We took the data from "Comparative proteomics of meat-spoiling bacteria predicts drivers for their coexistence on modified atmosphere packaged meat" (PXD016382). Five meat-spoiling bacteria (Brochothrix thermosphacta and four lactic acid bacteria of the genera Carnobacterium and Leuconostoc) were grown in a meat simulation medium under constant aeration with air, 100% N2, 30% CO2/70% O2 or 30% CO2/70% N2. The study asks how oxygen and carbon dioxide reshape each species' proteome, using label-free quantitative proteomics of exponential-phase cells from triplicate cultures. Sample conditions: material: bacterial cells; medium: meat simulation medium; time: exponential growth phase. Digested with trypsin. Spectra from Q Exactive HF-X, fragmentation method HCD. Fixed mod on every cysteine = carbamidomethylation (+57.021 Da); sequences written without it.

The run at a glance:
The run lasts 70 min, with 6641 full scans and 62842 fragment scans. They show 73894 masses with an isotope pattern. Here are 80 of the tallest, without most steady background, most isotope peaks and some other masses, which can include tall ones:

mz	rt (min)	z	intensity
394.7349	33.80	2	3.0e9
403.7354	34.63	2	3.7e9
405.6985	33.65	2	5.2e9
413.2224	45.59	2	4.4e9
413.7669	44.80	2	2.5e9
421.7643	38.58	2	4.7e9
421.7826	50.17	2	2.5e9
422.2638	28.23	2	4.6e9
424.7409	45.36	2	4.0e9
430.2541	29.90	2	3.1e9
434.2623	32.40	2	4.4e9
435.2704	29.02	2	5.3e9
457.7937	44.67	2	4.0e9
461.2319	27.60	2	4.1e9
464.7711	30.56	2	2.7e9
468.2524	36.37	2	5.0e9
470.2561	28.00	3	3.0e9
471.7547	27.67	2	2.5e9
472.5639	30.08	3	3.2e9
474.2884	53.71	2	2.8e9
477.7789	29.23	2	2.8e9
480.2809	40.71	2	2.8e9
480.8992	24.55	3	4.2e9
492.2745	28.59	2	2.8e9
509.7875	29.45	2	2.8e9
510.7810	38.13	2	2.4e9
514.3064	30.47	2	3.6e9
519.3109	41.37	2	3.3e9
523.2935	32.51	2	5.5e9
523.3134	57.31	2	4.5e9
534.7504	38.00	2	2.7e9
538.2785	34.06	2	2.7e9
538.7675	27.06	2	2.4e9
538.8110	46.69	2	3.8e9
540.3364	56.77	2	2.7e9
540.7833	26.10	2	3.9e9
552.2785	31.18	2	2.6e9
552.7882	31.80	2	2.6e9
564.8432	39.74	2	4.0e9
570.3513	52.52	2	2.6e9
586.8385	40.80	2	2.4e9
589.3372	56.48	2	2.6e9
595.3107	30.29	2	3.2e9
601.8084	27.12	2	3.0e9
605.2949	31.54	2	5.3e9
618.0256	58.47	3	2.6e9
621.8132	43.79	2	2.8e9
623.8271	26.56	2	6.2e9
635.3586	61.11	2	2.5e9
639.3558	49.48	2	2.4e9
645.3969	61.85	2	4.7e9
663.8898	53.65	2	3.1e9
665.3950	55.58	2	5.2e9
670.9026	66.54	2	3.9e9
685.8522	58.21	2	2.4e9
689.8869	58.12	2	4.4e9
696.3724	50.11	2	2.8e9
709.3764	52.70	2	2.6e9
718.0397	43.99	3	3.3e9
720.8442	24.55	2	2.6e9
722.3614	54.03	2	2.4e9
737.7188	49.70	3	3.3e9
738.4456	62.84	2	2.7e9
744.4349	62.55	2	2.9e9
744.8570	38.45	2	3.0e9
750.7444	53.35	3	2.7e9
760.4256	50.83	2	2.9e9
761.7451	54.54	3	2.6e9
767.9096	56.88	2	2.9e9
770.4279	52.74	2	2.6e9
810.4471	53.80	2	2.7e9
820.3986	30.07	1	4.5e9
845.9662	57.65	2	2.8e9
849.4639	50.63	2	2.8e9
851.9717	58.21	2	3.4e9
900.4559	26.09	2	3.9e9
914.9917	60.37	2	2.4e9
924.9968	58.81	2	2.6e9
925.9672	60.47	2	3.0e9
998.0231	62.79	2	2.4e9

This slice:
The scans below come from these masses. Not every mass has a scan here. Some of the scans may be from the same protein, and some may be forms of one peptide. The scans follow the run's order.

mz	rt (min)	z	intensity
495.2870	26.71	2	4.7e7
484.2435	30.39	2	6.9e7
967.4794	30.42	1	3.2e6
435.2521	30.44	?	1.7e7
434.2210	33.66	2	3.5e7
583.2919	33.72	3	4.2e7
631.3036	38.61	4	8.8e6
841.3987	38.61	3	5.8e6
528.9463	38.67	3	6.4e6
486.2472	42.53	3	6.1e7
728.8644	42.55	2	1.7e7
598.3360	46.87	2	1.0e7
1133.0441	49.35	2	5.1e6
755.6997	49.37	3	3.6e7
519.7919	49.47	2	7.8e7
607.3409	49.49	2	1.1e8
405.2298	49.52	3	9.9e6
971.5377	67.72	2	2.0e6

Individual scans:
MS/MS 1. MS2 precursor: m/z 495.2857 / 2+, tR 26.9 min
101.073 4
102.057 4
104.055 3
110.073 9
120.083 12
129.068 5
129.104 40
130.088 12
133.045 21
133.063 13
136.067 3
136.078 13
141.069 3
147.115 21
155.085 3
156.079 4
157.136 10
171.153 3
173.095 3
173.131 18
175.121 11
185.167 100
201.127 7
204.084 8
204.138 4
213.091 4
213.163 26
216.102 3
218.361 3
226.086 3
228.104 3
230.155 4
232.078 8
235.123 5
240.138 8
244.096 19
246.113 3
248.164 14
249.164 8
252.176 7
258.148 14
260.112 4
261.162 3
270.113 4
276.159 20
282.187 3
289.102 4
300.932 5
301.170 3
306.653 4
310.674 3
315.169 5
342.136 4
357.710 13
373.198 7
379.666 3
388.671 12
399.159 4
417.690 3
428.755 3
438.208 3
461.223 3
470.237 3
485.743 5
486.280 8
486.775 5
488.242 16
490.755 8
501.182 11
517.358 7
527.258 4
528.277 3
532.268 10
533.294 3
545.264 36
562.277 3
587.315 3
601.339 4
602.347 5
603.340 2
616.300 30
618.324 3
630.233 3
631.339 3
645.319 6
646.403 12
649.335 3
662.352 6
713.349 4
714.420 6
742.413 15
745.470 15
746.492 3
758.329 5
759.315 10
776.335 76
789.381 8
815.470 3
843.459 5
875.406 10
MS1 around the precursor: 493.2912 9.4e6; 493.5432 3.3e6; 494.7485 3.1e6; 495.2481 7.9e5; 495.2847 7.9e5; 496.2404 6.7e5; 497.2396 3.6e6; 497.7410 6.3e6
Peak labels: [(147.115, "y1"), (248.164, "y2"), (532.268, "b4"), (315.169, "b5^2+"), (742.413, "b6"), (843.459, "b7"), (129.104, "y1-18"), (130.088, "y1-17"), (230.155, "y2-18"), (306.653, "b5-17^2+"), (714.420, "a6"), (815.470, "a7"), (486.280, "precursor-18^2+"), (486.775, "precursor-17^2+"), (120.083, "F immonium")]
Suggested sequence: FNRNPITK (confidence 0.90)

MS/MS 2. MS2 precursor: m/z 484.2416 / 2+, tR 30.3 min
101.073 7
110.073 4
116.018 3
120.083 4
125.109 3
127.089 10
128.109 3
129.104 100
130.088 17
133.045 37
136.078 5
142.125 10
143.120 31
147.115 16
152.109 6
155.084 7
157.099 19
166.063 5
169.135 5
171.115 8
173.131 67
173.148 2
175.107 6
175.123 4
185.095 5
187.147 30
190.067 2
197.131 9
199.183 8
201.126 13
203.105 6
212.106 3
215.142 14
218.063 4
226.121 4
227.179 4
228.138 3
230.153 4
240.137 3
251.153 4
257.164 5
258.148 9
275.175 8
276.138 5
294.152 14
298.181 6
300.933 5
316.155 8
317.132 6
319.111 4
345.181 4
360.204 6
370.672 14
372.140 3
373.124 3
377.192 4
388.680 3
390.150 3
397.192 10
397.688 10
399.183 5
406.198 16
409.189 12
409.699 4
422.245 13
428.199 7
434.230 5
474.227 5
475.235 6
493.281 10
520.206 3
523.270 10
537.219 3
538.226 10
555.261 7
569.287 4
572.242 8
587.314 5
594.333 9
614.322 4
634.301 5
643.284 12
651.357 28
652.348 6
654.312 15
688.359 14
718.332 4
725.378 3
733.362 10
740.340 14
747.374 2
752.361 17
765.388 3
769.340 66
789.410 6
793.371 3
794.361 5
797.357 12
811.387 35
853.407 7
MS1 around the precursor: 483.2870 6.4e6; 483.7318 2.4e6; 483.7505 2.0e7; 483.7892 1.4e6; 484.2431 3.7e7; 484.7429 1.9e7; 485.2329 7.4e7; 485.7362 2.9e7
Peak labels: [(147.115, "y1"), (275.175, "y2"), (422.245, "y3"), (493.281, "y4"), (594.333, "y5"), (651.357, "y6"), (811.387, "y7"), (406.198, "y7^2+"), (157.099, "b2"), (317.132, "b3"), (130.088, "y1-17"), (257.164, "y2-18"), (258.148, "y2-17"), (793.371, "y7-18"), (794.361, "y7-17"), (397.192, "y7-18^2+"), (397.688, "y7-17^2+"), (129.104, "a2"), (475.235, "precursor-18^2+"), (319.111, "internal-CGT"), (390.150, "internal-CGTA"), (101.073, "Q immonium"), (120.083, "F immonium"), (133.045, "C(cam) immonium")]
Suggested sequence: GVCGTAFQK (confidence 0.99)
Likely interfering peptide: GIGPAYM(+15.99)DK, 2+, precursor 484.24. Ions: b2 171.115, b3 228.138, y4 572.242, y5 643.284, y6 740.340, y7 797.357

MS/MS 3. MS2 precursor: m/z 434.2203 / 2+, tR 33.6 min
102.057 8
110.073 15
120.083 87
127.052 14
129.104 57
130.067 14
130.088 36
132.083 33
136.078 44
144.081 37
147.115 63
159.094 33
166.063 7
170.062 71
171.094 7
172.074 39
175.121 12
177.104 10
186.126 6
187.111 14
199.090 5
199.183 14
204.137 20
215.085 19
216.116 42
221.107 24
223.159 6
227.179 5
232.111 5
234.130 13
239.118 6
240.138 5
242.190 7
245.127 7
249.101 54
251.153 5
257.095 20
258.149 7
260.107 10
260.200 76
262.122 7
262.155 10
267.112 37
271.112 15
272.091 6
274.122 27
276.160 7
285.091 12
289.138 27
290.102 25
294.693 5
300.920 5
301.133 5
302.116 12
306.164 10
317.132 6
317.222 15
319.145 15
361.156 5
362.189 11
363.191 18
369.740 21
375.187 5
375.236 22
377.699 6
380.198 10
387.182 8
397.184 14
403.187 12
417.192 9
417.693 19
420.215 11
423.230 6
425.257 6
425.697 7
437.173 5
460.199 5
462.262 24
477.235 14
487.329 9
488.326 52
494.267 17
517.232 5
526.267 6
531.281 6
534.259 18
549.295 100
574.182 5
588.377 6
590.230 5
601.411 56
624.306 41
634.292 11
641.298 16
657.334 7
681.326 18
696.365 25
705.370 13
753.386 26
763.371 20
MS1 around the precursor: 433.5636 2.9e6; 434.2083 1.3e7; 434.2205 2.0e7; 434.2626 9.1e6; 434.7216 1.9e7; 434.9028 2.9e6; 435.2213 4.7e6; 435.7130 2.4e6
Peak labels: [(147.115, "y1"), (260.200, "y2"), (462.262, "y4"), (549.295, "y5"), (696.365, "y6"), (753.386, "y7"), (172.074, "b2"), (319.145, "b3"), (129.104, "y1-18"), (130.088, "y1-17"), (242.190, "y2-18"), (531.281, "y5-18"), (301.133, "b3-18"), (302.116, "b3-17"), (590.230, "b6-18"), (144.081, "a2"), (272.091, "internal-SSD-18"), (290.102, "internal-SSD"), (403.187, "internal-SSDL"), (437.173, "internal-FSSD"), (120.083, "F immonium")]
Suggested sequence: NGFSSDLK (confidence 0.99)

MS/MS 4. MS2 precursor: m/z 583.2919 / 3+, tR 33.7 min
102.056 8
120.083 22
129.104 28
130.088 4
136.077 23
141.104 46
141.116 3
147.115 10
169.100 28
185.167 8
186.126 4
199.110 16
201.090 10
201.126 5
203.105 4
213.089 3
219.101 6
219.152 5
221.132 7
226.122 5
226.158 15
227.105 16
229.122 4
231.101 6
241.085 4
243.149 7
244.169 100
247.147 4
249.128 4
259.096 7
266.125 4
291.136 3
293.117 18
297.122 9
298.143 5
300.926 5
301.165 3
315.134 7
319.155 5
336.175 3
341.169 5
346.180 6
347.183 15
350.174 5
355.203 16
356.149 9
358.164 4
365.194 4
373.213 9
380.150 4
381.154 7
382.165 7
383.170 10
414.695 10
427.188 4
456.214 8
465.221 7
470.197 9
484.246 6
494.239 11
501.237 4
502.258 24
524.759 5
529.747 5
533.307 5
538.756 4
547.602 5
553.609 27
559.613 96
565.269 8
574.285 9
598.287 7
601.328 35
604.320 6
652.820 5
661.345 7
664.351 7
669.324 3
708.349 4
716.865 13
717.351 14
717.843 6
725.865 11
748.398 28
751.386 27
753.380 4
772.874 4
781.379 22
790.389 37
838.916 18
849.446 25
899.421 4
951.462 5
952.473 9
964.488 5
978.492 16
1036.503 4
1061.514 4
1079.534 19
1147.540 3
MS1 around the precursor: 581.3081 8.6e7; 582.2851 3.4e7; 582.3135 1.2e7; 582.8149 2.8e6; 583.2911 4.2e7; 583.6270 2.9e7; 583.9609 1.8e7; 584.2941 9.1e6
Peak labels: [(147.115, "y1"), (244.169, "y2"), (373.213, "y3"), (502.258, "y4"), (601.328, "y5"), (301.165, "y5^2+"), (748.398, "y6"), (849.446, "y7"), (978.492, "y8"), (1079.534, "y9"), (604.320, "y10^2+"), (661.345, "y11^2+"), (725.865, "y12^2+"), (790.389, "y13^2+"), (838.916, "y14^2+"), (559.613, "y14^3+"), (169.100, "b2"), (298.143, "b3"), (427.188, "b4"), (669.324, "b6"), (899.421, "b8"), (1147.540, "b10"), (129.104, "y1-18"), (130.088, "y1-17"), (226.158, "y2-18"), (355.203, "y3-18"), (484.246, "y4-18"), (716.865, "y12-18^2+"), (717.351, "y12-17^2+"), (781.379, "y13-18^2+"), (565.269, "b10-18^2+"), (141.104, "a2"), (199.110, "internal-PE-28"), (201.126, "internal-VE-28"), (203.105, "internal-TE-28"), (213.089, "internal-TE-18"), (219.152, "internal-FV-28"), (221.132, "internal-TF-28"), (227.105, "internal-PE"), (229.122, "internal-VE"), (231.101, "internal-TE"), (241.085, "internal-EE-18"), (243.149, "internal-NK"), (247.147, "internal-FV"), (249.128, "internal-TF"), (259.096, "internal-EE"), (356.149, "internal-PEE"), (358.164, "internal-VEE"), (470.197, "internal-PEEN"), (501.237, "internal-EENK"), (598.287, "internal-PEENK"), (102.056, "E immonium"), (120.083, "F immonium")]
Suggested sequence: APEENKTETFVEEPK (confidence 0.99)

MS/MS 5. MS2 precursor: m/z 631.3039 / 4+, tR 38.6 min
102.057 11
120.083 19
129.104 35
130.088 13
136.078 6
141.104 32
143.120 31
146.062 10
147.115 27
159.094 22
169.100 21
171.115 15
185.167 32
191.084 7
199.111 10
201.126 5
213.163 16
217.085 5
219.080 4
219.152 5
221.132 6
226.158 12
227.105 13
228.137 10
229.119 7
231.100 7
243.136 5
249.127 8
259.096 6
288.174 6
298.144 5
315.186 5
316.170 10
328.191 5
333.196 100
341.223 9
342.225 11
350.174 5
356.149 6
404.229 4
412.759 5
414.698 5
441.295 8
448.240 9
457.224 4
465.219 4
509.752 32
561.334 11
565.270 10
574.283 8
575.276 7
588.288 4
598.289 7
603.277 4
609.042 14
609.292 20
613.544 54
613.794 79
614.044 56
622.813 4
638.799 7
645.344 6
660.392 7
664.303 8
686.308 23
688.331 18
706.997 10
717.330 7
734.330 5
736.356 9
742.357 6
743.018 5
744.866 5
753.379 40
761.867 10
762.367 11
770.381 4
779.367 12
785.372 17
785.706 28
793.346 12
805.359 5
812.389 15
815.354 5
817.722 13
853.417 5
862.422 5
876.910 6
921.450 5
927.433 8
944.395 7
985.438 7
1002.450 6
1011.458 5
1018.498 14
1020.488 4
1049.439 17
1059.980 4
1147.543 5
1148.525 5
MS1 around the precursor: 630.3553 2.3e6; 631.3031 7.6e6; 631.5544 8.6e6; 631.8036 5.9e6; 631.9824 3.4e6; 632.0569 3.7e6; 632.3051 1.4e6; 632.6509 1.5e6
Against scan 4, this peptide measures about 774.33 Da heavier. The peaks in common include that scan's b2, b3, b10 and y1. Shifted by that mass, divided by the ion's charge: that scan's y2 to 1018.498 (y8 here), y14^3+ to 817.722 (y20^3+ here).
Peak labels: [(147.115, "y1"), (333.196, "y2"), (664.303, "y5"), (793.346, "y6"), (921.450, "y7"), (1018.498, "y8"), (509.752, "y8^2+"), (638.799, "y10^2+"), (761.867, "y12^2+"), (812.389, "y13^2+"), (876.910, "y14^2+"), (927.433, "y15^2+"), (742.357, "y18^3+"), (785.372, "y19^3+"), (817.722, "y20^3+"), (613.544, "y20^4+"), (169.100, "b2"), (298.144, "b3"), (770.381, "b7"), (1147.543, "b10"), (688.331, "b12^2+"), (129.104, "y1-18"), (130.088, "y1-17"), (315.186, "y2-18"), (316.170, "y2-17"), (565.270, "b10-18^2+"), (141.104, "a2"), (356.149, "internal-PEE"), (598.289, "internal-PEENK"), (686.308, "internal-PKESED"), (102.057, "E immonium"), (120.083, "F immonium"), (159.094, "W immonium"), (613.794, "y20^4+ iso1"), (614.044, "y20^4+ iso2"), (762.367, "y12^2+ iso1"), (785.706, "y19^3+ iso1")]
Suggested sequence: APEENKTETFVEEPKESEDWK (confidence 0.99)

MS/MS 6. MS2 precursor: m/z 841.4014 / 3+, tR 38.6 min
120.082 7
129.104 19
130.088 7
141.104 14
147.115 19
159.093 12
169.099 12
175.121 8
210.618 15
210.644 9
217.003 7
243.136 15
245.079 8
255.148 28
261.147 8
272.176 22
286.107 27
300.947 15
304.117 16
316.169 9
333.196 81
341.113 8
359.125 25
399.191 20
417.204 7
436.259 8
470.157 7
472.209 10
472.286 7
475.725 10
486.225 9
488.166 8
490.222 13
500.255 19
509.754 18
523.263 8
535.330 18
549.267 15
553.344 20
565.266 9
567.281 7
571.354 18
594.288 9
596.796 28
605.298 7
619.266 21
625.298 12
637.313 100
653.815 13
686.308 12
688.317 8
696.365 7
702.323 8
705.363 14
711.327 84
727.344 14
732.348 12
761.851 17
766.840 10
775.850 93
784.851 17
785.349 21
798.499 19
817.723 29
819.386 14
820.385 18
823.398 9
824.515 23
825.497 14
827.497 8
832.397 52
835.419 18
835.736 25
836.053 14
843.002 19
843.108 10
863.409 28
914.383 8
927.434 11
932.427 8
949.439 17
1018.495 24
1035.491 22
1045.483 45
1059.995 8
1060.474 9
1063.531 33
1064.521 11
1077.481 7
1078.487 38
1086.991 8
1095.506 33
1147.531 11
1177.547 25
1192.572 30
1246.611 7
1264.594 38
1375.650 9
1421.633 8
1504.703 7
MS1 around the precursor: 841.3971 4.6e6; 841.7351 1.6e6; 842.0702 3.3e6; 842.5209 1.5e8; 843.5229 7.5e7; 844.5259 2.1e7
Same neutral mass as scan 5, in a different charge state and at about the same time. The peaks in common include scan 5's b2, b10, y1, y2, y8, y8^2+, y15^2+ and y20^3+.
Peak labels: [(147.115, "y1"), (333.196, "y2"), (1018.495, "y8"), (509.754, "y8^2+"), (927.434, "y15^2+"), (1177.547, "y19^2+"), (817.723, "y20^3+"), (169.099, "b2"), (1147.531, "b10"), (1246.611, "b11"), (1375.650, "b12"), (1504.703, "b13"), (1095.506, "b19^2+"), (129.104, "y1-18"), (130.088, "y1-17"), (316.169, "y2-17"), (565.266, "b10-18^2+"), (1086.991, "b19-17^2+"), (141.104, "a2"), (835.736, "precursor-17^3+"), (120.082, "F immonium"), (159.093, "W immonium")]
Suggested sequence: APEENKTETFVEEPKESEDWK (confidence 0.90)

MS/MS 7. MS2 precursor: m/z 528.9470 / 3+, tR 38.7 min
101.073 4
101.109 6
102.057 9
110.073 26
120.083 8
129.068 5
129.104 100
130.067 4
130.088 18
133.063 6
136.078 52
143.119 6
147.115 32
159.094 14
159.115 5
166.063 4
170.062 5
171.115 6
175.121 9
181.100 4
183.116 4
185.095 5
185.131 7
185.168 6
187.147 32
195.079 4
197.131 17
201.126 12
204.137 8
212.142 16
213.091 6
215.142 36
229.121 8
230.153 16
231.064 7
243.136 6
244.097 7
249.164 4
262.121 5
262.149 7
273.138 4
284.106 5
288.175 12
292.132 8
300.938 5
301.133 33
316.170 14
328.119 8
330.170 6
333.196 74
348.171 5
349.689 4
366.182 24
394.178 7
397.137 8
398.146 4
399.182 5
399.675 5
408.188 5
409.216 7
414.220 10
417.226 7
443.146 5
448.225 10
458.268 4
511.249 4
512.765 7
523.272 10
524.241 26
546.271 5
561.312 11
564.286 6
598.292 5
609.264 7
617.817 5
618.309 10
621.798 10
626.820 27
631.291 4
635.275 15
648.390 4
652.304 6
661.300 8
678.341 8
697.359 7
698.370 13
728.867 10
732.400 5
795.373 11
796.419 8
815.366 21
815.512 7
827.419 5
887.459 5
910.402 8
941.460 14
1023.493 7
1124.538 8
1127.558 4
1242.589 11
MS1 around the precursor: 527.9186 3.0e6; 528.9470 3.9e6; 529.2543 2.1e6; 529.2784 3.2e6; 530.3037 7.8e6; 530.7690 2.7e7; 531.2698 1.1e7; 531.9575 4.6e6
Peak labels: [(147.115, "y1"), (333.196, "y2"), (448.225, "y3"), (561.312, "y4"), (698.370, "y5"), (349.689, "y5^2+"), (827.419, "y6"), (941.460, "y7"), (1127.558, "y9"), (564.286, "y9^2+"), (1242.589, "y10"), (621.798, "y10^2+"), (678.341, "y11^2+"), (728.867, "y12^2+"), (230.153, "b2"), (458.268, "b4"), (887.459, "b8"), (512.765, "b9^2+"), (626.820, "b11^2+"), (129.104, "y1-18"), (130.088, "y1-17"), (316.170, "y2-17"), (1023.493, "y8-17"), (212.142, "b2-18"), (617.817, "b11-18^2+"), (618.309, "b11-17^2+"), (101.109, "a1"), (523.272, "precursor-17^3+"), (330.170, "internal-TLD"), (366.182, "internal-HLD"), (102.057, "E immonium"), (110.073, "H immonium"), (159.094, "W immonium")]
Suggested sequence: KTLDSVNEHLDWK (confidence 0.99)

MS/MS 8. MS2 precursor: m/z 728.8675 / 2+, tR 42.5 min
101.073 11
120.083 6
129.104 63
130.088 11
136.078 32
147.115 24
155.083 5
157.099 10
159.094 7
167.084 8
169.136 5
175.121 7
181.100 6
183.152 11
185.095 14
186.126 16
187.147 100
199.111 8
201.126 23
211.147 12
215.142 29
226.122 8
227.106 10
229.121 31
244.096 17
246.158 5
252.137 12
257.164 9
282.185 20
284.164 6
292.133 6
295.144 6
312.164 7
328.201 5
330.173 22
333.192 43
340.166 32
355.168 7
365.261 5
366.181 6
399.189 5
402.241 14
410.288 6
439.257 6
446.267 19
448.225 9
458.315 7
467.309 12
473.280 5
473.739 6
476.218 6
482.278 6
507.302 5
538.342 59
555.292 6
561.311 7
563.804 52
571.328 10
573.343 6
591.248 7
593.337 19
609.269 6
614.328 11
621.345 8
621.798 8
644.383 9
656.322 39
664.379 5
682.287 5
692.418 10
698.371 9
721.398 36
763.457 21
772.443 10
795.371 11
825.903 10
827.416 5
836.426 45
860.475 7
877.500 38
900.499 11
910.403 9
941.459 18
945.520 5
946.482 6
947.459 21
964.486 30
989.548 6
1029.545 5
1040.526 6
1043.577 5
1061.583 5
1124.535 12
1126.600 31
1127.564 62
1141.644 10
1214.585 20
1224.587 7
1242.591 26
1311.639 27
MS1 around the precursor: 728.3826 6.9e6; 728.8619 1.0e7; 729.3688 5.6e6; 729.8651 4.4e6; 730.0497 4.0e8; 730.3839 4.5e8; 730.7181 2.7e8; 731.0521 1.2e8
Against scan 7, the neutral mass is about 128.10 Da lighter. The peaks in common include scan 7's y3, y4, y5, y6, y7, y9, y10 and y10^2+. Moved by the same mass: scan 7's b4 to 330.173 (b3 here).
Peak labels: [(147.115, "y1"), (448.225, "y3"), (561.311, "y4"), (698.371, "y5"), (827.416, "y6"), (941.459, "y7"), (1040.526, "y8"), (1127.564, "y9"), (1242.591, "y10"), (621.798, "y10^2+"), (215.142, "b2"), (330.173, "b3"), (1124.535, "b10"), (129.104, "y1-18"), (130.088, "y1-17"), (1224.587, "y10-18"), (399.189, "b4-18"), (187.147, "a2"), (366.181, "internal-HLD"), (159.094, "W immonium")]
Suggested sequence: TLDSVNEHLDWK (confidence 0.99)
Likely interfering peptide: DLTPEQQADVIAR, 2+, precursor 728.39. Ions: y1 175.121, b2 229.121, y2 246.158, y4 458.315, y5 573.343, y6 644.383, y7 772.443, y8 900.499, y9 1029.545, y10 1126.600

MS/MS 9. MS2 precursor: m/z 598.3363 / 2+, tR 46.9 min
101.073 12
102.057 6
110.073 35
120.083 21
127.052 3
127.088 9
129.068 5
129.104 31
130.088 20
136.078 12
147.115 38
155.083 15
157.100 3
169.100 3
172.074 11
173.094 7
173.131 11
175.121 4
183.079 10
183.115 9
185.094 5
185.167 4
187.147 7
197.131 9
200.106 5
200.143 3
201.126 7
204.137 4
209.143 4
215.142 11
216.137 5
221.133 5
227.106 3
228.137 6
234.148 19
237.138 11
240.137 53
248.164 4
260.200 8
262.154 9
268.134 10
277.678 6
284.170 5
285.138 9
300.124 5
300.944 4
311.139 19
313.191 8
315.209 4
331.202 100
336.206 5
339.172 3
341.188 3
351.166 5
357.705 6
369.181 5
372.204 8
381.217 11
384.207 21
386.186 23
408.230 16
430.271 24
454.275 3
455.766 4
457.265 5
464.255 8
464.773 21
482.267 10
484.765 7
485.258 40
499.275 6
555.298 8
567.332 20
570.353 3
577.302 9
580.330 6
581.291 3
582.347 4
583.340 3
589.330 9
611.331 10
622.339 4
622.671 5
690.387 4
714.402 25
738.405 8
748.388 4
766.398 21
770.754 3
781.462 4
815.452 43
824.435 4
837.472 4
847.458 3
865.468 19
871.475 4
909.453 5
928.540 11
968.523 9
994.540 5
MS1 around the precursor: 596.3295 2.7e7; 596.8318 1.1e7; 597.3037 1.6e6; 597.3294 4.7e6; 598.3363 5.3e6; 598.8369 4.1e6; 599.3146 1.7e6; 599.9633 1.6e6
Peak labels: [(147.115, "y1"), (234.148, "y2"), (331.202, "y3"), (430.271, "y4"), (567.332, "y5"), (284.170, "y5^2+"), (714.402, "y6"), (357.705, "y6^2+"), (815.452, "y7"), (408.230, "y7^2+"), (928.540, "y8"), (464.773, "y8^2+"), (268.134, "b3"), (381.217, "b4"), (482.267, "b5"), (766.398, "b7"), (865.468, "b8"), (129.104, "y1-18"), (130.088, "y1-17"), (216.137, "y2-18"), (313.191, "y3-18"), (455.766, "y8-18^2+"), (464.255, "b5-18"), (611.331, "b6-18"), (748.388, "b7-18"), (847.458, "b8-18"), (127.052, "a2"), (240.137, "a3"), (454.275, "a5"), (738.405, "a7"), (837.472, "a8"), (589.330, "precursor-18^2+"), (157.100, "internal-PS-28"), (185.094, "internal-PS"), (187.147, "internal-LT-28"), (197.131, "internal-VP"), (209.143, "internal-HV-28"), (215.142, "internal-LT"), (237.138, "internal-HV"), (285.138, "internal-FH"), (384.207, "internal-FHV"), (386.186, "internal-TFH"), (485.258, "internal-TFHV"), (499.275, "internal-LTFH"), (110.073, "H immonium"), (120.083, "F immonium")]
Suggested sequence: D(-18.01)GILTFHVPSK (confidence 0.85)

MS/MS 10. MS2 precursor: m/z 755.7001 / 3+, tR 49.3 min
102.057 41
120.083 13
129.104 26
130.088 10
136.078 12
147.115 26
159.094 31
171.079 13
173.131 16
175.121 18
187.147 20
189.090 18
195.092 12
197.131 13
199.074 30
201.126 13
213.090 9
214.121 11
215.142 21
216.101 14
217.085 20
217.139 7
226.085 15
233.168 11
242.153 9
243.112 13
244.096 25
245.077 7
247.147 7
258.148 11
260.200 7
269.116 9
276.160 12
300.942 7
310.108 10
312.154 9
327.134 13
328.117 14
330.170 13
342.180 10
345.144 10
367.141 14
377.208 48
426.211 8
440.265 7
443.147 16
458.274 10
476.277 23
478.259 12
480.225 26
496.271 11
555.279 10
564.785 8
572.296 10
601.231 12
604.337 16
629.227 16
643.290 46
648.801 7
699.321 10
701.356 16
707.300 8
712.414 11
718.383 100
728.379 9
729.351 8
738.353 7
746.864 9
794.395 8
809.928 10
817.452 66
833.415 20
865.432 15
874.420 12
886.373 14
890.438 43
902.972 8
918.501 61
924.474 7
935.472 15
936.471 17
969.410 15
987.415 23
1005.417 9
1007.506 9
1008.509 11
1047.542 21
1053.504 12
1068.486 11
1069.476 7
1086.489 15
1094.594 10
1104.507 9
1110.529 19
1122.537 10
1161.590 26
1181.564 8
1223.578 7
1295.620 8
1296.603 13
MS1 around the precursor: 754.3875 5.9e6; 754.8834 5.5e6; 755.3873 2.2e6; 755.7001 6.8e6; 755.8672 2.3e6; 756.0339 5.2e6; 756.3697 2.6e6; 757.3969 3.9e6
Peak labels: [(147.115, "y1"), (276.160, "y2"), (377.208, "y3"), (476.277, "y4"), (604.337, "y5"), (718.383, "y6"), (817.452, "y7"), (918.501, "y8"), (1047.542, "y9"), (1161.590, "y10"), (809.928, "y14^2+"), (902.972, "y15^2+"), (217.085, "b2"), (1104.507, "b9"), (129.104, "y1-18"), (130.088, "y1-17"), (258.148, "y2-18"), (701.356, "y6-17"), (572.296, "y10-18^2+"), (199.074, "b2-18"), (328.117, "b3-18"), (443.147, "b4-18"), (629.227, "b5-18"), (886.373, "b7-18"), (987.415, "b8-18"), (1086.489, "b9-18"), (102.057, "a1"), (189.090, "a2"), (173.131, "internal-TV-28"), (201.126, "internal-TV"), (214.121, "internal-VN"), (216.101, "internal-NE-28"), (226.085, "internal-NE-18"), (243.112, "internal-NQ"), (244.096, "internal-NE"), (327.134, "internal-NET-18"), (330.170, "internal-ETV"), (342.180, "internal-VNQ"), (345.144, "internal-NET"), (159.094, "W immonium")]
Suggested sequence: ESEDWKETVNETVNQVTEK (confidence 0.99)

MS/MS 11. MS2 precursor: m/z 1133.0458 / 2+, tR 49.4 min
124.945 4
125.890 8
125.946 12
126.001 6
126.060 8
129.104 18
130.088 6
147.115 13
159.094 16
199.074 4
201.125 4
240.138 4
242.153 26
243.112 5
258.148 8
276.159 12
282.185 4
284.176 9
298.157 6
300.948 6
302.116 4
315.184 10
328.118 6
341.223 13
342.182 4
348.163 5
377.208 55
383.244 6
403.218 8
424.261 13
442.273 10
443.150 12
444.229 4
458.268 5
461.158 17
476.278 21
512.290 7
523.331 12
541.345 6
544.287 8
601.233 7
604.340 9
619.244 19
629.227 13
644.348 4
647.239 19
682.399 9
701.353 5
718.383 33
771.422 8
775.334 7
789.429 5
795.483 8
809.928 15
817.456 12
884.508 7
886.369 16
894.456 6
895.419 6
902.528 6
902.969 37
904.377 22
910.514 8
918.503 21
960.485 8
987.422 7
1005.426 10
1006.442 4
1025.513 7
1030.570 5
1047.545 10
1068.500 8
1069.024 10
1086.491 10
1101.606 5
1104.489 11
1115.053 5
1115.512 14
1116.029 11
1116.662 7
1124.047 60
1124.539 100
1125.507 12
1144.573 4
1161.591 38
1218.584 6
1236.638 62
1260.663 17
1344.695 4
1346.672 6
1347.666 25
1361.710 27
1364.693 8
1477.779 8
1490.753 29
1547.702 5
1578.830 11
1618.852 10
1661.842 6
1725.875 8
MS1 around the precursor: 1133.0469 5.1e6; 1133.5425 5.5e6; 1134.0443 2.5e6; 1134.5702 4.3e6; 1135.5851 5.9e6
The same neutral mass as scan 10, at another charge and at about the same time. The peaks in common include that scan's y5, y6, y7, y8, y9, y10, y14^2+ and y15^2+.
Peak labels: [(147.115, "y1"), (276.159, "y2"), (377.208, "y3"), (476.278, "y4"), (604.340, "y5"), (718.383, "y6"), (817.456, "y7"), (918.503, "y8"), (1047.545, "y9"), (1161.591, "y10"), (1260.663, "y11"), (1361.710, "y12"), (1490.753, "y13"), (1618.852, "y14"), (809.928, "y14^2+"), (902.969, "y15^2+"), (960.485, "y16^2+"), (461.158, "b4"), (647.239, "b5"), (775.334, "b6"), (904.377, "b7"), (1005.426, "b8"), (1104.489, "b9"), (1547.702, "b13"), (129.104, "y1-18"), (130.088, "y1-17"), (258.148, "y2-18"), (458.268, "y4-18"), (701.353, "y6-17"), (1144.573, "y10-17"), (894.456, "y15-17^2+"), (199.074, "b2-18"), (328.118, "b3-18"), (443.150, "b4-18"), (629.227, "b5-18"), (886.369, "b7-18"), (987.422, "b8-18"), (1086.491, "b9-18"), (619.244, "a5"), (1124.047, "precursor-18^2+"), (1124.539, "precursor-17^2+"), (201.125, "internal-TV"), (243.112, "internal-NQ"), (302.116, "internal-DW"), (315.184, "internal-WK"), (342.182, "internal-VNQ"), (444.229, "internal-WKE"), (159.094, "W immonium")]
Suggested sequence: ESEDWKETVNETVNQVTEK (confidence 0.99)
Likely interfering peptide: LQVTVM(+15.99)TIQPNDDIGLEVHK, 2+, precursor 1133.61. Ions: b2 242.153, y2 284.176, b3 341.223, y3 383.244, b4 442.273, y4 512.290, b5 541.345, y6 682.399, b7 789.429, y7 795.483, y8 910.514, b9 1030.570, y11 1236.638, y12 1364.693, y13 1477.779, y14 1578.830, y15 1725.875

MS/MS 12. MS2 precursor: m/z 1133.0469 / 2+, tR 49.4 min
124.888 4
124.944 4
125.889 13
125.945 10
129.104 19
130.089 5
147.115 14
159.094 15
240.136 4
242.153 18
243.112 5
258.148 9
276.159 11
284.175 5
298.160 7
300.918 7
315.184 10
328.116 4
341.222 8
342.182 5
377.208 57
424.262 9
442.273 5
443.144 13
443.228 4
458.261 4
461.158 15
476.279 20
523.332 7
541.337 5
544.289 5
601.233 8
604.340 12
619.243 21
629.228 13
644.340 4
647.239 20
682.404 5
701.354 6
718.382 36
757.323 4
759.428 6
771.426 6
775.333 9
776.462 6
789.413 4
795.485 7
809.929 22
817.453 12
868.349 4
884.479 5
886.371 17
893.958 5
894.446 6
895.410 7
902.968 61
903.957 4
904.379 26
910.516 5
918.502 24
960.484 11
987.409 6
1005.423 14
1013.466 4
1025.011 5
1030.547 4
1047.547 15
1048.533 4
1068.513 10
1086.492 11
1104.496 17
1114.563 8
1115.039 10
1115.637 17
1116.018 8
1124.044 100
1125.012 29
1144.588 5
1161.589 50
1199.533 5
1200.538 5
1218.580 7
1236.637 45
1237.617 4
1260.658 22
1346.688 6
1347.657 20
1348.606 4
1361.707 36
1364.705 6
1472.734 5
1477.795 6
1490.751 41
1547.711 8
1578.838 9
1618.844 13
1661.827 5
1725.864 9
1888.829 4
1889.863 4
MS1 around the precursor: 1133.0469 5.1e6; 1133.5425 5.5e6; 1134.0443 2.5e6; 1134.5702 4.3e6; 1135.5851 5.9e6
The same neutral mass as scan 10, at another charge and at about the same time. Shared peaks include scan 10's y5, y6, y7, y8, y9, y10, y14^2+ and y15^2+.
Peak labels: [(147.115, "y1"), (276.159, "y2"), (377.208, "y3"), (476.279, "y4"), (604.340, "y5"), (718.382, "y6"), (817.453, "y7"), (918.502, "y8"), (1047.547, "y9"), (1161.589, "y10"), (1260.658, "y11"), (1361.707, "y12"), (1490.751, "y13"), (1618.844, "y14"), (809.929, "y14^2+"), (902.968, "y15^2+"), (960.484, "y16^2+"), (1025.011, "y17^2+"), (1068.513, "y18^2+"), (461.158, "b4"), (647.239, "b5"), (775.333, "b6"), (904.379, "b7"), (1005.423, "b8"), (1104.496, "b9"), (1547.711, "b13"), (895.410, "b15^2+"), (129.104, "y1-18"), (130.089, "y1-17"), (258.148, "y2-18"), (458.261, "y4-18"), (701.354, "y6-17"), (1472.734, "y13-18"), (893.958, "y15-18^2+"), (894.446, "y15-17^2+"), (328.116, "b3-18"), (443.144, "b4-18"), (629.228, "b5-18"), (757.323, "b6-18"), (886.371, "b7-18"), (987.409, "b8-18"), (1086.492, "b9-18"), (1200.538, "b10-18"), (619.243, "a5"), (1124.044, "precursor-18^2+"), (243.112, "internal-NQ"), (315.184, "internal-WK"), (342.182, "internal-VNQ"), (443.228, "internal-TVNQ"), (159.094, "W immonium")]
Suggested sequence: ESEDWKETVNETVNQVTEK (confidence 0.99)
Likely interfering peptide: LQVTVM(+15.99)TIQPNDDIGLEVHK, 2+, precursor 1133.61. Ions: b2 242.153, y2 284.175, b3 341.222, b4 442.273, y7 795.485, y8 910.516, y11 1236.637, y12 1364.705, y14 1578.838, y15 1725.864

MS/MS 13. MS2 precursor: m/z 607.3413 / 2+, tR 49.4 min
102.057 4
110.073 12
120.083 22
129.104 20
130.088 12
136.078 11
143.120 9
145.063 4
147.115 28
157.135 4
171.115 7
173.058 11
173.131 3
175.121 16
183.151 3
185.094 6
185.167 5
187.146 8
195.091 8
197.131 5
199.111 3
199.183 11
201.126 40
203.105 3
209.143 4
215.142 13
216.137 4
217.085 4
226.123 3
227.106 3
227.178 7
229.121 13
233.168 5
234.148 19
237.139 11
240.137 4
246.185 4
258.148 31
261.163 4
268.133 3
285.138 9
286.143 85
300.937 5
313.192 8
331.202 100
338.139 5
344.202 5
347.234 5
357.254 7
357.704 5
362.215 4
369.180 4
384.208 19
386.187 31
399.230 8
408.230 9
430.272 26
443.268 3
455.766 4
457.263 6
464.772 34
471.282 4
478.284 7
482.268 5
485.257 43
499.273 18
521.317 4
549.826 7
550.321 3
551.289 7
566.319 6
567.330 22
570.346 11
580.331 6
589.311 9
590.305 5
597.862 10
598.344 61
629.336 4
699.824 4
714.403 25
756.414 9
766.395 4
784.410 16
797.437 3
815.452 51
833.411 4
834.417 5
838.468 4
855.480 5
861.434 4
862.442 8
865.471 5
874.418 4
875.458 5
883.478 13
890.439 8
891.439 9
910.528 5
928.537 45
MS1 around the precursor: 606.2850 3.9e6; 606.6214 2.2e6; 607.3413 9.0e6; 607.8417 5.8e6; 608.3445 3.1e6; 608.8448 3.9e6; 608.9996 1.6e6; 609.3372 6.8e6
Relative to scan 9, the neutral mass is about 18.01 Da heavier. Recurring here: that scan's y4, y5, y6, y6^2+, y7, y7^2+, y8 and y8^2+. Shifted by that mass: scan 9's b3 to 286.143, b4 to 399.230, b7 to 784.410, b8 to 883.478.
Peak labels: [(147.115, "y1"), (234.148, "y2"), (331.202, "y3"), (430.272, "y4"), (567.330, "y5"), (714.403, "y6"), (357.704, "y6^2+"), (815.452, "y7"), (408.230, "y7^2+"), (928.537, "y8"), (464.772, "y8^2+"), (521.317, "y9^2+"), (549.826, "y10^2+"), (173.058, "b2"), (286.143, "b3"), (399.230, "b4"), (784.410, "b7"), (883.478, "b8"), (129.104, "y1-18"), (130.088, "y1-17"), (216.137, "y2-18"), (313.192, "y3-18"), (797.437, "y7-18"), (910.528, "y8-18"), (455.766, "y8-18^2+"), (268.133, "b3-18"), (482.268, "b5-18"), (629.336, "b6-18"), (766.395, "b7-18"), (865.471, "b8-18"), (145.063, "a2"), (258.148, "a3"), (756.414, "a7"), (855.480, "a8"), (143.120, "internal-GI-28"), (171.115, "internal-GI"), (185.094, "internal-PS"), (187.146, "internal-LT-28"), (197.131, "internal-VP"), (199.183, "internal-IL-28"), (209.143, "internal-HV-28"), (215.142, "internal-LT"), (227.178, "internal-IL"), (237.139, "internal-HV"), (285.138, "internal-FH"), (344.202, "internal-LTF-18"), (362.215, "internal-LTF"), (384.208, "internal-FHV"), (386.187, "internal-TFH"), (485.257, "internal-TFHV"), (499.273, "internal-LTFH"), (110.073, "H immonium"), (120.083, "F immonium")]
Suggested sequence: DGILTFHVPSK (confidence 0.99)

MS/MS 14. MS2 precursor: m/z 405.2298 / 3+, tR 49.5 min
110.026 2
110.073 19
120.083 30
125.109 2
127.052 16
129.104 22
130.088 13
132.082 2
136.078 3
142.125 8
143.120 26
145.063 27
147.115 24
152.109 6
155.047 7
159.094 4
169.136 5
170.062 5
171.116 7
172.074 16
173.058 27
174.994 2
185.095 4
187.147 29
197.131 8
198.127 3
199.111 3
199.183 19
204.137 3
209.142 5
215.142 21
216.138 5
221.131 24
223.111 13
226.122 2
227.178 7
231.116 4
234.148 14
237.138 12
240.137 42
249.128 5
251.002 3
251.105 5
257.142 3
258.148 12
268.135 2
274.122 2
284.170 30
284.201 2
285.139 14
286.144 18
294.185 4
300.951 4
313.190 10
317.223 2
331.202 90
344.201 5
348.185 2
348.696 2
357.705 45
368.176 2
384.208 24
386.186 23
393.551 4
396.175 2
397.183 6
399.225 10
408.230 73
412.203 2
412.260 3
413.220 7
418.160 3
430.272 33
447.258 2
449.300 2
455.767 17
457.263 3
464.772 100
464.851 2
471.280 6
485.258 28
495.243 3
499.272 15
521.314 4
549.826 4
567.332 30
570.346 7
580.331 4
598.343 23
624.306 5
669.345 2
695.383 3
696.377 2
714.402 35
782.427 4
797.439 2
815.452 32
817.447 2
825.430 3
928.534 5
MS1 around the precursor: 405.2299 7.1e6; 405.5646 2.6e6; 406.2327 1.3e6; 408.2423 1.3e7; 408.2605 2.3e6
Same neutral mass as scan 13, in a different charge state and at about the same time. The peaks in common include that scan's y6, y6^2+, y7, y7^2+, y8, y8^2+, y9^2+ and y10^2+.
Peak labels: [(147.115, "y1"), (234.148, "y2"), (331.202, "y3"), (430.272, "y4"), (567.332, "y5"), (284.170, "y5^2+"), (714.402, "y6"), (357.705, "y6^2+"), (815.452, "y7"), (408.230, "y7^2+"), (928.534, "y8"), (464.772, "y8^2+"), (521.314, "y9^2+"), (549.826, "y10^2+"), (173.058, "b2"), (286.144, "b3"), (399.225, "b4"), (129.104, "y1-18"), (130.088, "y1-17"), (216.138, "y2-18"), (313.190, "y3-18"), (412.260, "y4-18"), (348.696, "y6-18^2+"), (797.439, "y7-18"), (455.767, "y8-18^2+"), (155.047, "b2-18"), (268.135, "b3-18"), (145.063, "a2"), (258.148, "a3"), (143.120, "internal-GI-28"), (169.136, "internal-VP-28"), (171.116, "internal-GI"), (185.095, "internal-PS"), (187.147, "internal-LT-28"), (197.131, "internal-VP"), (199.183, "internal-IL-28"), (209.142, "internal-HV-28"), (215.142, "internal-LT"), (221.131, "internal-TF-28"), (227.178, "internal-IL"), (231.116, "internal-TF-18"), (237.138, "internal-HV"), (249.128, "internal-TF"), (257.142, "internal-FH-28"), (284.201, "internal-GIL"), (285.139, "internal-FH"), (368.176, "internal-TFH-18"), (384.208, "internal-FHV"), (386.186, "internal-TFH"), (485.258, "internal-TFHV"), (499.272, "internal-LTFH"), (110.073, "H immonium"), (120.083, "F immonium")]
Suggested sequence: DGILTFHVPSK (confidence 0.99)

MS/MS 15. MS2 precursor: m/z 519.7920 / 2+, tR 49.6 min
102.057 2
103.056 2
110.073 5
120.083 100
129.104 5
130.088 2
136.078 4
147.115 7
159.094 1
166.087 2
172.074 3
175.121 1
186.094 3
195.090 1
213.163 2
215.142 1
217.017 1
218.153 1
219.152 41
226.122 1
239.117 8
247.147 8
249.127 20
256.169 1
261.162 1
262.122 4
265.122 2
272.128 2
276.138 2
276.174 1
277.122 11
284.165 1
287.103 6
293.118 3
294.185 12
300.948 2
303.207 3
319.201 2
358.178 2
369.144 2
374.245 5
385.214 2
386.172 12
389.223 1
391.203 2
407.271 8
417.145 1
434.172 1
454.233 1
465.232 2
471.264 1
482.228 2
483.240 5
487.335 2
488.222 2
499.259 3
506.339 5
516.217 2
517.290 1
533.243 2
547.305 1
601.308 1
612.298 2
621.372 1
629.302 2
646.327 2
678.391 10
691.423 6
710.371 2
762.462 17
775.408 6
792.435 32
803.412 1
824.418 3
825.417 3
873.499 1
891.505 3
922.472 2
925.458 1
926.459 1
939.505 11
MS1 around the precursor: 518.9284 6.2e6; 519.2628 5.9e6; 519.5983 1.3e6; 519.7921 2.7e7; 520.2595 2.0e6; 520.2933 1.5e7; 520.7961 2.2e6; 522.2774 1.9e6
Peak labels: [(147.115, "y1"), (294.185, "y2"), (407.271, "y3"), (506.339, "y4"), (621.372, "y5"), (678.391, "y6"), (792.435, "y7"), (939.505, "y8"), (247.147, "b2"), (533.243, "b5"), (129.104, "y1-18"), (130.088, "y1-17"), (276.174, "y2-18"), (775.408, "y7-17"), (922.472, "y8-17"), (516.217, "b5-17"), (219.152, "a2"), (172.074, "internal-NG"), (213.163, "internal-VI"), (261.162, "internal-IF"), (262.122, "internal-FN"), (272.128, "internal-GDV"), (287.103, "internal-NGD"), (385.214, "internal-GDVI"), (386.172, "internal-NGDV"), (434.172, "internal-FNGD"), (120.083, "F immonium")]
Suggested sequence: VFNGDVIFK (confidence 0.99)
Likely interfering peptide: FEAGFIAGVK, 2+, precursor 519.79. Ions: b2 277.122, y3 303.207, y4 374.245, y7 691.423, y8 762.462, y9 891.505

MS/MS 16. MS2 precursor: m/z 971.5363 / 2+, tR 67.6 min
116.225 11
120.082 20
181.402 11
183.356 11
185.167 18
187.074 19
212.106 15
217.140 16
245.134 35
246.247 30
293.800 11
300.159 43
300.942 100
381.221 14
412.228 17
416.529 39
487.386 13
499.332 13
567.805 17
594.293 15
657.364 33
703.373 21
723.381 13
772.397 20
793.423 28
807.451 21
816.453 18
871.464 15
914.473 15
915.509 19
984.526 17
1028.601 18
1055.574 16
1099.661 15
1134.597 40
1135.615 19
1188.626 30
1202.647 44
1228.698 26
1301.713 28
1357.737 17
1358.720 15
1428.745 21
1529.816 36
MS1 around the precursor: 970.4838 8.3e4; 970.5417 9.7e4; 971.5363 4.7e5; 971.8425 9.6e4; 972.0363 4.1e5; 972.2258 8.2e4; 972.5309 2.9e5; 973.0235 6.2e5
Peak labels: [(703.373, "y6"), (816.453, "y7"), (915.509, "y8"), (1028.601, "y9"), (1099.661, "y10"), (1228.698, "y11"), (1357.737, "y12"), (1428.745, "y13"), (1529.816, "y14"), (187.074, "b2"), (300.159, "b3"), (914.473, "b9")]
Suggested sequence: EGLITAEEALVLLENEAK (confidence 0.99)

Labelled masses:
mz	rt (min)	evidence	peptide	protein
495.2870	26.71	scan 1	FNRNPITK	YvlB/LiaX N-terminal domain-containing protein (A0AAW9JT34)
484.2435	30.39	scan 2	GVCGTAFQK	GAF domain-containing protein (A0AAW9JTM6)
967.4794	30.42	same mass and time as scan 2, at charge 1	GVCGTAFQK	GAF domain-containing protein (A0AAW9JTM6)
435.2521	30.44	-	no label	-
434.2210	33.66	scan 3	NGFSSDLK	YvlB/LiaX N-terminal domain-containing protein (A0AAW9JT34)
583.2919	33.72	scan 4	APEENKTETFVEEPK	YvlB/LiaX N-terminal domain-containing protein (A0AAW9JT34)
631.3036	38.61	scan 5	APEENKTETFVEEPKESEDWK	YvlB/LiaX N-terminal domain-containing protein (A0AAW9JT34)
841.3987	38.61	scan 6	APEENKTETFVEEPKESEDWK	YvlB/LiaX N-terminal domain-containing protein (A0AAW9JT34)
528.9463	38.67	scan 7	KTLDSVNEHLDWK	YvlB/LiaX N-terminal domain-containing protein (A0AAW9JT34)
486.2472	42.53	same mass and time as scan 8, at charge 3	TLDSVNEHLDWK	YvlB/LiaX N-terminal domain-containing protein (A0AAW9JT34)
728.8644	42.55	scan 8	TLDSVNEHLDWK	YvlB/LiaX N-terminal domain-containing protein (A0AAW9JT34)
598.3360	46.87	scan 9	D(-18.01)GILTFHVPSK	YvlB/LiaX N-terminal domain-containing protein (A0AAW9JT34)
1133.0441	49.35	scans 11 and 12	ESEDWKETVNETVNQVTEK	YvlB/LiaX N-terminal domain-containing protein (A0AAW9JT34)
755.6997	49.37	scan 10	ESEDWKETVNETVNQVTEK	YvlB/LiaX N-terminal domain-containing protein (A0AAW9JT34)
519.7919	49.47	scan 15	VFNGDVIFK	YvlB/LiaX N-terminal domain-containing protein (A0AAW9JT34)
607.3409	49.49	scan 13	DGILTFHVPSK	YvlB/LiaX N-terminal domain-containing protein (A0AAW9JT34)
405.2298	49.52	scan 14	DGILTFHVPSK	YvlB/LiaX N-terminal domain-containing protein (A0AAW9JT34)
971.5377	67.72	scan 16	EGLITAEEALVLLENEAK	YvlB/LiaX N-terminal domain-containing protein (A0AAW9JT34)

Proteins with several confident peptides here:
- Scans 1, 3, 4, 5, 6, 7, 8, 9, 10, 11, 12, 13, 14, 15 and 16: 10 peptides of YvlB/LiaX N-terminal domain-containing protein (RAK27_08825, A0AAW9JT34). These scans cover residues 13-64, 78-90, 122-138, 169-179 and 198-205 of its 205 residues.